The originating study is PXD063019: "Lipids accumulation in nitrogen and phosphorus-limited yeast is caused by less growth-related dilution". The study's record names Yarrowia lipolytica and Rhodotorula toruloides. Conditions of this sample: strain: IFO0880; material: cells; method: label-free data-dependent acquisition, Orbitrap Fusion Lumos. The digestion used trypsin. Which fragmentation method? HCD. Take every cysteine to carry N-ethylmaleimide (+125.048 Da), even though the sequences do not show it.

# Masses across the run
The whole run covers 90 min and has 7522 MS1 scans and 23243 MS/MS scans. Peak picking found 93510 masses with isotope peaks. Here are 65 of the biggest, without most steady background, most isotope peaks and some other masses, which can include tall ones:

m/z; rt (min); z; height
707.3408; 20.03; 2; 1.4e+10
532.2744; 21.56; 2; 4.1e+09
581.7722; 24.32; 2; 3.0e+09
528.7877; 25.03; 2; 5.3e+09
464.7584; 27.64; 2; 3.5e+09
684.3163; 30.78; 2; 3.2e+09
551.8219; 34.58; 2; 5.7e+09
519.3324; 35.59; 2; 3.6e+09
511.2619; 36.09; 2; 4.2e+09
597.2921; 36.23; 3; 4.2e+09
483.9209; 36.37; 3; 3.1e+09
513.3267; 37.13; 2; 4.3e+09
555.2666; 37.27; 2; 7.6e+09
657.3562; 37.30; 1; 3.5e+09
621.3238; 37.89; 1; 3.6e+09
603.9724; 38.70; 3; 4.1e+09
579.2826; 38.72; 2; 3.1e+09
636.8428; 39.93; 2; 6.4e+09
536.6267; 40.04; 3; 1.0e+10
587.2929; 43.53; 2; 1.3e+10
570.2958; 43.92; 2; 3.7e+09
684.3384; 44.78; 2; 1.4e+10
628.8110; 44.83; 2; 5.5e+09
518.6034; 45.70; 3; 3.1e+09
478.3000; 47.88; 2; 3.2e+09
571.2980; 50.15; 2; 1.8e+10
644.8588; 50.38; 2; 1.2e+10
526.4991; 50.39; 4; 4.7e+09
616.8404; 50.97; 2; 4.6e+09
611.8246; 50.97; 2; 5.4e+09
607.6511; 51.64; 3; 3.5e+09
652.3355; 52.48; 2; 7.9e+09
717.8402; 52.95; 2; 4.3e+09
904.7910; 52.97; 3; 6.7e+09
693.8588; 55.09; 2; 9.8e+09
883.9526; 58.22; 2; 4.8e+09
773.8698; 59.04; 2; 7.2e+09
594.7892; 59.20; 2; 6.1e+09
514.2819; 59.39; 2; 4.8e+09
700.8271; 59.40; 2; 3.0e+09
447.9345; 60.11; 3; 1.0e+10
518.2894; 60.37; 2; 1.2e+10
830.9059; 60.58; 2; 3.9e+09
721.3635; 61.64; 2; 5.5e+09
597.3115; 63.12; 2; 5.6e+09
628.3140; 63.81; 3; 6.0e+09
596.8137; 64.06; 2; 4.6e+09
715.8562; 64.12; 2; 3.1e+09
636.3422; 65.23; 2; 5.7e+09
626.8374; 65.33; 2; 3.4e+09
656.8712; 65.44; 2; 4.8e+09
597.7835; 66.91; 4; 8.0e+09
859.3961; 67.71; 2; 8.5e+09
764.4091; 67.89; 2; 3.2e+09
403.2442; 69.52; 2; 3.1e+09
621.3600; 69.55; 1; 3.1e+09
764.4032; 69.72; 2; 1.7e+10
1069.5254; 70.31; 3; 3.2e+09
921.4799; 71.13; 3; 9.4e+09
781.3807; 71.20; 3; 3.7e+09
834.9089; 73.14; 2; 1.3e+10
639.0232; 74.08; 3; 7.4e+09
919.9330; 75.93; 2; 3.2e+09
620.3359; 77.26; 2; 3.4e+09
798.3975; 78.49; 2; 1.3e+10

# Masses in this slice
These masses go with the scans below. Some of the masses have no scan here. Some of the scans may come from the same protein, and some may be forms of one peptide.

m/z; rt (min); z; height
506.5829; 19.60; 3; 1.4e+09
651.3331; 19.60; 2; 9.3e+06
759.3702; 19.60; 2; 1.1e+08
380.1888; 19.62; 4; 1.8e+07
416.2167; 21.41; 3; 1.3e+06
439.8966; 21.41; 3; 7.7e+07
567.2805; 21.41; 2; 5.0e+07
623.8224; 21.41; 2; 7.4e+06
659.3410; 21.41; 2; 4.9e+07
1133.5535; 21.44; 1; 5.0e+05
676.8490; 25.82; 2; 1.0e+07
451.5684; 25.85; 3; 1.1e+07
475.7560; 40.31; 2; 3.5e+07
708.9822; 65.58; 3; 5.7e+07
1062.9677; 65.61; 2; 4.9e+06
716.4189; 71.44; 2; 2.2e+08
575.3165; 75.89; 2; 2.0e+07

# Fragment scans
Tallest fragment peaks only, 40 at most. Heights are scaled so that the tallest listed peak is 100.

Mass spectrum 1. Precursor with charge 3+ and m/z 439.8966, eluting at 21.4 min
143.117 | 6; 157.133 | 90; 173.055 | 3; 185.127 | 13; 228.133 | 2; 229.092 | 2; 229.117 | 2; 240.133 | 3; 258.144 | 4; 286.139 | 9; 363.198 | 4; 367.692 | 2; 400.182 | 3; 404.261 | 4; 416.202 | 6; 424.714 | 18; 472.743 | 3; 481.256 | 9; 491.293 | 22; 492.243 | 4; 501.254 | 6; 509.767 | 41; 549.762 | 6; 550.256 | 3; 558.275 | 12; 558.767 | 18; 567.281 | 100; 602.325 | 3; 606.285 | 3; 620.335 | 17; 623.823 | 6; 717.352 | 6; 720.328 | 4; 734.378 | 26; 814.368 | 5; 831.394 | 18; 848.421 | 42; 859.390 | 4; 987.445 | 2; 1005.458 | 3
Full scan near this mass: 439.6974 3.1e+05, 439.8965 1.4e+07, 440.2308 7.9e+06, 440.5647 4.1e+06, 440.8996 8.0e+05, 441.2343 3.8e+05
First choice: AIDGLNNESTRK
ID confidence: 99%
Peak assignments:
  157.133 a2
  173.055 int DG
  185.127 b2
  228.133 int LN
  229.092 int NN
  229.117 int ID
  286.139 int IDG
  367.692 y6^2
  400.182 int DGLN
  404.261 y3
  416.202 y7-NH3^2
  424.714 y7^2
  472.743 y8-NH3^2
  481.256 y8^2
  491.293 y4
  501.254 y9-NH3^2
  509.767 y9^2
  558.275 y10-H2O^2
  558.767 y10-NH3^2
  567.281 y10^2
  602.325 y5-H2O
  620.335 y5
  623.823 y11^2
  717.352 y6-NH3
  734.378 y6
  831.394 y7-NH3
  848.421 y7

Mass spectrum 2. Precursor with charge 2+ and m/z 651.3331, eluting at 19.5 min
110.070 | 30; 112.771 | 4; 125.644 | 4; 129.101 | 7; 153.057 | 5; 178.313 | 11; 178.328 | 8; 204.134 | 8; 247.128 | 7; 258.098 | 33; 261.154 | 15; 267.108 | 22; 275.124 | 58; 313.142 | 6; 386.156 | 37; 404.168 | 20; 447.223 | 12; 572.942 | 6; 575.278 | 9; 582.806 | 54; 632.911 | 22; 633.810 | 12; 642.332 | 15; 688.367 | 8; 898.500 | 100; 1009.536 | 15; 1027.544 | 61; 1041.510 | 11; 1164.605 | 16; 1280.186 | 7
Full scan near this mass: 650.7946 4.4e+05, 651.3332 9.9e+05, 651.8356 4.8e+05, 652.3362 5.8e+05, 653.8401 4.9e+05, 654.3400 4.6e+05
First choice: HHEPIIQGEGGK
ID confidence: 50%
Alternatives: HHEPILQGEGGK 50%
These differ only by I and L, which have the same mass.
Peak assignments (best match):
  110.070 immonium H
  129.101 y1-H2O
  204.134 y2
  247.128 a2
  261.154 y3
  267.108 int HE
  275.124 b2
  386.156 b3-H2O
  404.168 b3
  447.223 y5
  575.278 y6
  582.806 y11^2
  642.332 prec-H2O^2
  688.367 y7
  898.500 y9
  1009.536 y10-H2O
  1027.544 y10
  1041.510 b9
  1164.605 y11

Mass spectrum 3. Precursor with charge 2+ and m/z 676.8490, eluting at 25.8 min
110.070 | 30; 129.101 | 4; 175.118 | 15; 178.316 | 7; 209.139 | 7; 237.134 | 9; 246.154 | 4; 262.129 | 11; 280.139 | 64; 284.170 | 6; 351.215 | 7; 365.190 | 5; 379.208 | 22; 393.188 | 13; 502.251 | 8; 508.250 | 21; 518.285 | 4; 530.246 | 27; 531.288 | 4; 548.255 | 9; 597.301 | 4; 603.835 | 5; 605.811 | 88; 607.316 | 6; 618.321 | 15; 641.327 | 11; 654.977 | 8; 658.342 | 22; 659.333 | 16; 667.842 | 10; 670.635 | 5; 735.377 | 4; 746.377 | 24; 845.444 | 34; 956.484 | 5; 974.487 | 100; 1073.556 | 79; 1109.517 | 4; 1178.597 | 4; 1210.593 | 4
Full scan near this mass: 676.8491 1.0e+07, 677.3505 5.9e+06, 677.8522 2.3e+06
First choice: AAHVEVQSQIDR
ID confidence: 99%
Peak assignments:
  110.070 immonium H
  175.118 y1
  209.139 int HV-CO
  237.134 int HV
  262.129 b3-H2O
  280.139 b3
  351.215 a4
  379.208 b4
  508.250 b5
  531.288 y4
  597.301 y10-NH3^2
  605.811 y10^2
  607.316 b6
  618.321 y5
  641.327 y11^2
  667.842 prec-H2O^2
  735.377 b7
  746.377 y6
  845.444 y7
  956.484 y8-H2O
  974.487 y8
  1073.556 y9

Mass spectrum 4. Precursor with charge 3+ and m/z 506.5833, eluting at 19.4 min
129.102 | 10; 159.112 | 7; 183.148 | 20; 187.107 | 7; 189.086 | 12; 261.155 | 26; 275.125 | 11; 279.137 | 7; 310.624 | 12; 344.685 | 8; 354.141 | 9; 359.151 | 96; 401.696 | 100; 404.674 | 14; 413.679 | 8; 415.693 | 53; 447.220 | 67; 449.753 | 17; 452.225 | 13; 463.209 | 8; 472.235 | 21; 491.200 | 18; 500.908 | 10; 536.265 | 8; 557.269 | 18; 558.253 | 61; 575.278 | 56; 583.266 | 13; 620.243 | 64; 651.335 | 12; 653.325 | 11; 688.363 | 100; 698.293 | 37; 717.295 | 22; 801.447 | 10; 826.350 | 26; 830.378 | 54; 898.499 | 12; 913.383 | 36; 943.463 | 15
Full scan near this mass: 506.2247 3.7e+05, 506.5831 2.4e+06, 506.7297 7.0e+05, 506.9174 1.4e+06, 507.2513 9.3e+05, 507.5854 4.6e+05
First choice: SEHHEPIIQGEGGK
ID confidence: 50%
Alternatives: SEHHEPILQGEGGK 50%
These differ only by I and L, which have the same mass.
Peak assignments (best match):
  129.102 y1-H2O
  187.107 y2-NH3
  189.086 a2
  261.155 y3
  275.125 int HH
  279.137 y6-H2O^2
  310.624 b5^2
  344.685 y7^2
  354.141 b3
  359.151 b6^2
  415.693 b7^2
  447.220 y5
  449.753 y9^2
  472.235 b8^2
  491.200 b4
  500.908 prec-NH3^3
  536.265 b9^2
  557.269 y6-H2O
  558.253 y6-NH3
  575.278 y6
  620.243 b5
  651.335 y12^2
  688.363 y7
  717.295 b6
  801.447 y8
  830.378 b7
  898.499 y9
  943.463 b8

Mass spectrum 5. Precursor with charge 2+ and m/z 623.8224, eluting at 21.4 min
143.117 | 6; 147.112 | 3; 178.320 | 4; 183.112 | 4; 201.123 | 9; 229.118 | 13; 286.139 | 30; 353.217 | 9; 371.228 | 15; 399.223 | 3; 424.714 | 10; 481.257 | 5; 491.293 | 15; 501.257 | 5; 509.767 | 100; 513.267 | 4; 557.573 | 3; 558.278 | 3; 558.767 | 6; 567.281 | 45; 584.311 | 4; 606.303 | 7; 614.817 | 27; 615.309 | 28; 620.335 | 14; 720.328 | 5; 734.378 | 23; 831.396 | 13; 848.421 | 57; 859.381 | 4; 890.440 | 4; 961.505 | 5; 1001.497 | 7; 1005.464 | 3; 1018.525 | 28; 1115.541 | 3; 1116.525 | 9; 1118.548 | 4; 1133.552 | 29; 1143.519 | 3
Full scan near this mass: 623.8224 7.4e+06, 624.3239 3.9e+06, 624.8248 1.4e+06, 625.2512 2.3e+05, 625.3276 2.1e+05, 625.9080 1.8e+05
Against scan 1, the neutral mass is about 71.04 Da lighter. The two peak together, so the shorter may have broken off the longer in the ion source. Shared peaks include that scan's y4, y5, y6, y7, y7^2, y8^2, y9^2 and y10^2.
First choice: IDGLNNESTRK
ID confidence: 99%
Peak assignments:
  147.112 y1
  201.123 a2
  229.118 b2
  286.139 b3
  371.228 a4
  399.223 b4
  424.714 y7^2
  481.257 y8^2
  491.293 y4
  501.257 y9-NH3^2
  509.767 y9^2
  513.267 b5
  558.278 y10-H2O^2
  558.767 y10-NH3^2
  567.281 y10^2
  614.817 prec-H2O^2
  615.309 prec-NH3^2
  620.335 y5
  734.378 y6
  831.396 y7-NH3
  848.421 y7
  961.505 y8
  1001.497 y9-NH3
  1018.525 y9
  1115.541 y10-H2O
  1116.525 y10-NH3
  1133.552 y10

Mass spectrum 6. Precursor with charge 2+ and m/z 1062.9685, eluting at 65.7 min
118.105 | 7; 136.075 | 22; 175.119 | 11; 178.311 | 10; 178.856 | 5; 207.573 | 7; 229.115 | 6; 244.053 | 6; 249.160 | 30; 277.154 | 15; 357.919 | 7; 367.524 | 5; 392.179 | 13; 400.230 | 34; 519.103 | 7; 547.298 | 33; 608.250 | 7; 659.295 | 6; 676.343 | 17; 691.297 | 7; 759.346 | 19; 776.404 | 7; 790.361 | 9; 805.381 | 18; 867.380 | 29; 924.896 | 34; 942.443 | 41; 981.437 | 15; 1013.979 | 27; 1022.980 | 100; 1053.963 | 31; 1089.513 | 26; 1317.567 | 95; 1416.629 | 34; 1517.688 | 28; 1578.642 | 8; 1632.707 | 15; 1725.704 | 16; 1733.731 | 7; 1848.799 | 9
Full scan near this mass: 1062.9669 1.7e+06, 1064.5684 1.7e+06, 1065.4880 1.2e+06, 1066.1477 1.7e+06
First choice: YLDTDTVCFHEEFPQR
ID confidence: 99%
Peak assignments:
  136.075 immonium Y
  175.119 y1
  249.160 a2
  277.154 b2
  392.179 b3
  400.230 y3
  547.298 y4
  608.250 b5
  659.295 y9^2
  676.343 y5
  691.297 b6-H2O
  759.346 y11^2
  790.361 b7-H2O
  805.381 y6
  867.380 y13^2
  924.896 y14^2
  942.443 y7
  981.437 y15^2
  1053.963 prec-H2O^2
  1089.513 y8
  1317.567 y9
  1416.629 y10
  1517.688 y11
  1578.642 b12
  1632.707 y12
  1725.704 b13
  1848.799 y14

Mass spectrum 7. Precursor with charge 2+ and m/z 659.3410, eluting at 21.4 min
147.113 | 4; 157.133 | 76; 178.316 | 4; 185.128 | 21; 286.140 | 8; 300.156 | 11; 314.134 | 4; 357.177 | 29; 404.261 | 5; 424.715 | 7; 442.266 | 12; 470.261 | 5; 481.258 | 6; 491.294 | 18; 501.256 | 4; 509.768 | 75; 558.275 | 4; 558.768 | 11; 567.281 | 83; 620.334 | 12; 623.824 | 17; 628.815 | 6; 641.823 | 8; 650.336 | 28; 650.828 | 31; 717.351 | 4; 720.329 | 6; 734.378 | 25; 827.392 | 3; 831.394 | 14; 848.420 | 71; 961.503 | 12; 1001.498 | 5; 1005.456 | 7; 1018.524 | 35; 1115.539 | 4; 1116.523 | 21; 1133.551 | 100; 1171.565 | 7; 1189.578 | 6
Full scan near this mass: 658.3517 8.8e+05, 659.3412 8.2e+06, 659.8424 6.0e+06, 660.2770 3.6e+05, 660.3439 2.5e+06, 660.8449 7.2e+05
The same neutral mass as scan 1, at another charge and at about the same time. Shared peaks include scan 1's y5, y6, y7, y7^2, y8^2, y9^2, y10^2 and y11^2.
First choice: AIDGLNNESTRK
ID confidence: 99%
Peak assignments:
  147.113 y1
  157.133 a2
  185.128 b2
  286.140 int IDG
  300.156 b3
  357.177 b4
  404.261 y3
  424.715 y7^2
  442.266 a5
  470.261 b5
  481.258 y8^2
  491.294 y4
  501.256 y9-NH3^2
  509.768 y9^2
  558.275 y10-H2O^2
  558.768 y10-NH3^2
  567.281 y10^2
  620.334 y5
  623.824 y11^2
  650.336 prec-H2O^2
  650.828 prec-NH3^2
  717.351 y6-NH3
  734.378 y6
  827.392 b8
  831.394 y7-NH3
  848.420 y7
  961.503 y8
  1001.498 y9-NH3
  1018.524 y9
  1115.539 y10-H2O
  1116.523 y10-NH3
  1133.551 y10
  1171.565 b11

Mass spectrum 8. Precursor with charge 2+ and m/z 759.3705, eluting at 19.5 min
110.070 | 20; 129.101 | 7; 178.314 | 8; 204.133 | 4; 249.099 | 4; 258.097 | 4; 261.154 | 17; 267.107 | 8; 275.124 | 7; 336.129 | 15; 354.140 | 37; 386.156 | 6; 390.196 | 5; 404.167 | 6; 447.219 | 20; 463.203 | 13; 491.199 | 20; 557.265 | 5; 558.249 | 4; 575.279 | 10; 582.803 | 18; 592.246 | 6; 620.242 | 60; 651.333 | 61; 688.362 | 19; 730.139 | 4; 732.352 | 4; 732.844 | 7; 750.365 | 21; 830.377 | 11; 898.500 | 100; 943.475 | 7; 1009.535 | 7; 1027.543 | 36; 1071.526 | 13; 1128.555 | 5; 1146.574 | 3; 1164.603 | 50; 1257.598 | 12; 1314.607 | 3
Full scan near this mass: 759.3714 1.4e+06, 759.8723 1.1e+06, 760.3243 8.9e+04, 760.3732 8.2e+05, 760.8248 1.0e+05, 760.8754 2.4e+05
First choice: SEHHEPIIQGEGGK
ID confidence: 50%
Alternatives: SEHHEPILQGEGGK 50%
These differ only by I and L, which have the same mass.
Peak assignments (best match):
  110.070 immonium H
  129.101 y1-H2O
  204.133 y2
  249.099 int EH-H2O
  261.154 y3
  267.107 int EH
  275.124 int HH
  336.129 b3-H2O
  354.140 b3
  386.156 int EHH-H2O
  390.196 y4
  404.167 int EHH
  447.219 y5
  463.203 a4
  491.199 b4
  557.265 y6-H2O
  558.249 y6-NH3
  575.279 y6
  582.803 y11^2
  592.246 a5
  620.242 b5
  651.333 y12^2
  688.362 y7
  750.365 prec-H2O^2
  830.377 b7
  898.500 y9
  943.475 b8
  1009.535 y10-H2O
  1027.543 y10
  1071.526 b9
  1128.555 b10
  1146.574 y11-H2O
  1164.603 y11
  1257.598 b11
  1314.607 b12

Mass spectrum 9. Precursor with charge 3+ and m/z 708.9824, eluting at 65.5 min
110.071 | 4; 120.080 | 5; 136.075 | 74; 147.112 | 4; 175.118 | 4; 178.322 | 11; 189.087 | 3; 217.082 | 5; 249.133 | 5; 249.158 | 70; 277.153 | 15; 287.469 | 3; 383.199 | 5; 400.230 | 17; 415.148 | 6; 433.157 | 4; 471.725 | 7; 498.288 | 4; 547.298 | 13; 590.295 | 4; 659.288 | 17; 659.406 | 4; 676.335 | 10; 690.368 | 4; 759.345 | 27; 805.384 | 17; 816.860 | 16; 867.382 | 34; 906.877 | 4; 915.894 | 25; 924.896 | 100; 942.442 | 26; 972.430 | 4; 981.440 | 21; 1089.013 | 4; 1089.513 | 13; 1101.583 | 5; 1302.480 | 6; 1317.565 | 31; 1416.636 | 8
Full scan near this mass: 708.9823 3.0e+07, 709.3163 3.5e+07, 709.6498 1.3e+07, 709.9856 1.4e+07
Same neutral mass as scan 6, in a different charge state and at about the same time. Shared peaks include that scan's y8, y9, y9^2, y10, y11^2, y13^2, y14^2 and y15^2.
First choice: YLDTDTVCFHEEFPQR
ID confidence: 99%
Peak assignments:
  110.071 immonium H
  120.080 immonium F
  136.075 immonium Y
  175.118 y1
  189.087 int DT-CO
  217.082 int DT
  249.158 a2
  277.153 b2
  400.230 y3
  433.157 int DTDT
  471.725 y7^2
  547.298 y4
  659.288 y9^2
  676.335 y5
  759.345 y11^2
  805.384 y6
  816.860 y12^2
  867.382 y13^2
  915.894 y14-H2O^2
  924.896 y14^2
  942.442 y7
  972.430 y15-H2O^2
  981.440 y15^2
  1089.513 y8
  1317.565 y9
  1416.636 y10

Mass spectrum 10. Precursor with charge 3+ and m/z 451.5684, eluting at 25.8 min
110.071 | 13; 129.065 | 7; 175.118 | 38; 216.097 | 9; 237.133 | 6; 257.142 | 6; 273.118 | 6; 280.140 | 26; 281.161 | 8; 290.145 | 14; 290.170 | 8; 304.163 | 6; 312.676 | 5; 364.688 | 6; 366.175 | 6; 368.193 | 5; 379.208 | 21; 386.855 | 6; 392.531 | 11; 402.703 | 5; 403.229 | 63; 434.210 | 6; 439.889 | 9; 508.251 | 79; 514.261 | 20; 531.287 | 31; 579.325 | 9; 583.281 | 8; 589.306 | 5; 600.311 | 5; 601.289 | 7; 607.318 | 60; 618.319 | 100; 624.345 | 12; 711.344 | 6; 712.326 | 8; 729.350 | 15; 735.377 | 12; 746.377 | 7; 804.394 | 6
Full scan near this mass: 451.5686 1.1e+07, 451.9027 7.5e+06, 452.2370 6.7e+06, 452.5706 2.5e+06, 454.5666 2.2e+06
The same neutral mass as scan 3, at another charge and at about the same time. The peaks in common include scan 3's b4, b5, b6, b7, y1, y4, y5 and y6.
First choice: AAHVEVQSQIDR
ID confidence: 99%
Peak assignments:
  110.071 immonium H
  175.118 y1
  216.097 int QS
  237.133 int HV
  257.142 y4-H2O^2
  273.118 y2-NH3
  280.140 b3
  290.145 y2
  304.163 b6^2
  364.688 y6-H2O^2
  366.175 int HVE
  368.193 b7^2
  379.208 b4
  402.703 b8-H2O^2
  403.229 y3
  508.251 b5
  514.261 y4-NH3
  531.287 y4
  579.325 a6
  589.306 b6-H2O
  600.311 y5-H2O
  601.289 y5-NH3
  607.318 b6
  618.319 y5
  729.350 y6-NH3
  735.377 b7
  746.377 y6
  804.394 b8-H2O

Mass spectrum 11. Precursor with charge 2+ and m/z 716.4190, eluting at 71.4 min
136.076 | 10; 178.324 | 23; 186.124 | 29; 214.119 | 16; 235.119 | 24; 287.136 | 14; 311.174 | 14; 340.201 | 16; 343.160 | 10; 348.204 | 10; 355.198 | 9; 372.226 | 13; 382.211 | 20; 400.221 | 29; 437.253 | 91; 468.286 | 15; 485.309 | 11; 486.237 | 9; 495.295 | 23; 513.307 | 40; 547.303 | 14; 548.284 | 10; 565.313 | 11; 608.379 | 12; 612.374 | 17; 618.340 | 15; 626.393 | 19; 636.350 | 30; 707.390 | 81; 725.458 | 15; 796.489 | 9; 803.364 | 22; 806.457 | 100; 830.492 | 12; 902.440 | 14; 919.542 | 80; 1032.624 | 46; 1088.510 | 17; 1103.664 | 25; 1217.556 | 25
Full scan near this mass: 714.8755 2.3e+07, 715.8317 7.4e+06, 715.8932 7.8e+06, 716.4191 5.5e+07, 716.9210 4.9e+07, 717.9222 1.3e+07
First choice: LGSAALLVAAQPHLA
ID confidence: 99%
Peak assignments:
  235.119 int PH
  287.136 int GSAA
  311.174 b4-H2O
  340.201 y3
  348.204 int PHL
  372.226 a5
  382.211 b5-H2O
  400.221 b5
  437.253 y4
  485.309 a6
  495.295 b6-H2O
  513.307 b6
  548.284 y5-NH3
  565.313 y5
  608.379 b7-H2O
  626.393 b7
  636.350 y6
  707.390 y7
  725.458 b8
  806.457 y8
  919.542 y9
  1032.624 y10
  1103.664 y11
Probable second peptide in the scan: NVEWVAECIDK (2+, m/z 715.83): b2 214.119, y6 803.364, y7 902.440, y8 1088.510, y9 1217.556

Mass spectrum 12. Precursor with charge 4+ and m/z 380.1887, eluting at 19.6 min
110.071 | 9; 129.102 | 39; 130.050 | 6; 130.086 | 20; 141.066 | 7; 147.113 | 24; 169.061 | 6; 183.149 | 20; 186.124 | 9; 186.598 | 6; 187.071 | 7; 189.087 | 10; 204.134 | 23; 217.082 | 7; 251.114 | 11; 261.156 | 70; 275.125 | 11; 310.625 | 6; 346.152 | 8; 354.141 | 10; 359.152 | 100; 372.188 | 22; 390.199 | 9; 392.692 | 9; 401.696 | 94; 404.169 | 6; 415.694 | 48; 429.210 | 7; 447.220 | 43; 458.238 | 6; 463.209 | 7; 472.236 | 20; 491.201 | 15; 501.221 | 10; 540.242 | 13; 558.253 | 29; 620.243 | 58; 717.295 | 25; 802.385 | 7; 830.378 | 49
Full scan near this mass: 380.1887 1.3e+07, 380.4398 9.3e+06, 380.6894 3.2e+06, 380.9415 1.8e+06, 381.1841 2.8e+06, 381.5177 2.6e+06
First choice: SEHHEPIIQGEGGK
ID confidence: 50%
Alternatives: SEHHEPILQGEGGK 50%
These differ only by I and L, which have the same mass.
Peak assignments (best match):
  110.071 immonium H
  129.102 y1-H2O
  130.086 y1-NH3
  147.113 y1
  169.061 int GE-H2O
  186.124 y2-H2O
  186.598 y4-H2O^2
  187.071 int GE
  189.087 a2
  204.134 y2
  217.082 b2
  261.156 y3
  275.125 int HH
  310.625 b5^2
  354.141 b3
  359.152 b6^2
  372.188 y4-H2O
  390.199 y4
  404.169 int EHH
  415.694 b7^2
  429.210 y5-H2O
  447.220 y5
  463.209 a4
  472.236 b8^2
  491.201 b4
  501.221 int HHEP
  558.253 y6-NH3
  620.243 b5
  717.295 b6
  802.385 a7
  830.378 b7

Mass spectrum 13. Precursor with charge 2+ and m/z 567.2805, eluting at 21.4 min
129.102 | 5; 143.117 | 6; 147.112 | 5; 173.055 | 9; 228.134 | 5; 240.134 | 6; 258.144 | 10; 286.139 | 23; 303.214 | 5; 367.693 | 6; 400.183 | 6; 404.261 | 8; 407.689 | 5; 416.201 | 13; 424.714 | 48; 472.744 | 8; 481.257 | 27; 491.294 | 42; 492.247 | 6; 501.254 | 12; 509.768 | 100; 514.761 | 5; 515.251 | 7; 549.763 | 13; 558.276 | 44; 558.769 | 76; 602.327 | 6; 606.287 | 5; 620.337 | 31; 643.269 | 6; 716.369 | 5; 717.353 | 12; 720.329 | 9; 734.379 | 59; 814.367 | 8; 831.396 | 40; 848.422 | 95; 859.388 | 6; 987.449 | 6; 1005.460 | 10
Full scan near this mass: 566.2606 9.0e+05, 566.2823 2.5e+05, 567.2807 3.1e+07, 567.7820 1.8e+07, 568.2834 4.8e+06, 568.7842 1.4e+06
Compared with scan 5, this peptide measures about 113.08 Da lighter. The two peak together, so the shorter may have broken off the longer in the ion source. Recurring here: that scan's y1, y4, y5, y6, y7, y7^2, y8^2 and y9^2. Moved by the same mass: scan 5's b3 to 173.055 (b2 here), b4 to 286.139 (b3 here), b5 to 400.183 (b4 here).
First choice: DGLNNESTRK
ID confidence: 99%
Peak assignments:
  129.102 y1-H2O
  147.112 y1
  173.055 b2
  228.134 int LN
  258.144 a3
  286.139 b3
  303.214 y2
  367.693 y6^2
  400.183 b4
  404.261 y3
  416.201 y7-NH3^2
  424.714 y7^2
  472.744 y8-NH3^2
  481.257 y8^2
  491.294 y4
  501.254 y9-NH3^2
  509.768 y9^2
  558.276 prec-H2O^2
  558.769 prec-NH3^2
  602.327 y5-H2O
  620.337 y5
  643.269 b6
  716.369 y6-H2O
  717.353 y6-NH3
  734.379 y6
  831.396 y7-NH3
  848.422 y7
  987.449 b9

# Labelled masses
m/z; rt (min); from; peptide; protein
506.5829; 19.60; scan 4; SEHHEPIIQGEGGK (I or L uncertain); RHTO0S01e15500g1_1 (A0A061AN42)
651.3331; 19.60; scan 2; HHEPIIQGEGGK (I or L uncertain); RHTO0S01e15500g1_1 (A0A061AN42)
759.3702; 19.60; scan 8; SEHHEPIIQGEGGK (I or L uncertain); RHTO0S01e15500g1_1 (A0A061AN42)
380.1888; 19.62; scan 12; SEHHEPIIQGEGGK (I or L uncertain); RHTO0S01e15500g1_1 (A0A061AN42)
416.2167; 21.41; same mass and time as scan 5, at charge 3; IDGLNNESTRK; ATP synthase mitochondrial F1 complex assembly factor 2 (A0A2T0A6U4)
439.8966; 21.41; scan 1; AIDGLNNESTRK; ATP synthase mitochondrial F1 complex assembly factor 2 (A0A2T0A6U4)
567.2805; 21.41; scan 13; DGLNNESTRK; ATP synthase mitochondrial F1 complex assembly factor 2 (A0A2T0A6U4)
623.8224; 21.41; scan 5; IDGLNNESTRK; ATP synthase mitochondrial F1 complex assembly factor 2 (A0A2T0A6U4)
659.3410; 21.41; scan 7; AIDGLNNESTRK; ATP synthase mitochondrial F1 complex assembly factor 2 (A0A2T0A6U4)
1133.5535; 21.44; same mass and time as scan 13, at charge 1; DGLNNESTRK; ATP synthase mitochondrial F1 complex assembly factor 2 (A0A2T0A6U4)
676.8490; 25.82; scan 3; AAHVEVQSQIDR; ATP synthase mitochondrial F1 complex assembly factor 2 (A0A2T0A6U4)
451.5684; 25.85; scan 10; AAHVEVQSQIDR; ATP synthase mitochondrial F1 complex assembly factor 2 (A0A2T0A6U4)
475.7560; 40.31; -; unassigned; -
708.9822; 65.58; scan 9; YLDTDTVCFHEEFPQR; ATP synthase mitochondrial F1 complex assembly factor 2 (A0A2T0A6U4)
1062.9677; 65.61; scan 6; YLDTDTVCFHEEFPQR; ATP synthase mitochondrial F1 complex assembly factor 2 (A0A2T0A6U4)
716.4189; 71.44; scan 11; LGSAALLVAAQPHLA; ATP synthase mitochondrial F1 complex assembly factor 2 (A0A2T0A6U4)
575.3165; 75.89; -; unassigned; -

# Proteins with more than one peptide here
- Scans 1, 3, 5, 6, 7, 9, 10, 11 and 13: 6 peptides of ATP synthase mitochondrial F1 complex assembly factor 2 (AAT19DRAFT_15287, A0A2T0A6U4). These scans cover residues 116-127, 136-151, 238-249 and 268-282 of its 282 residues.
- Scans 2, 4, 8 and 12: 2 peptides of RHTO0S01e15500g1_1 (RHTO0S_01e15500g, A0A061AN42). These scans cover residues 33-46 of its 150 residues.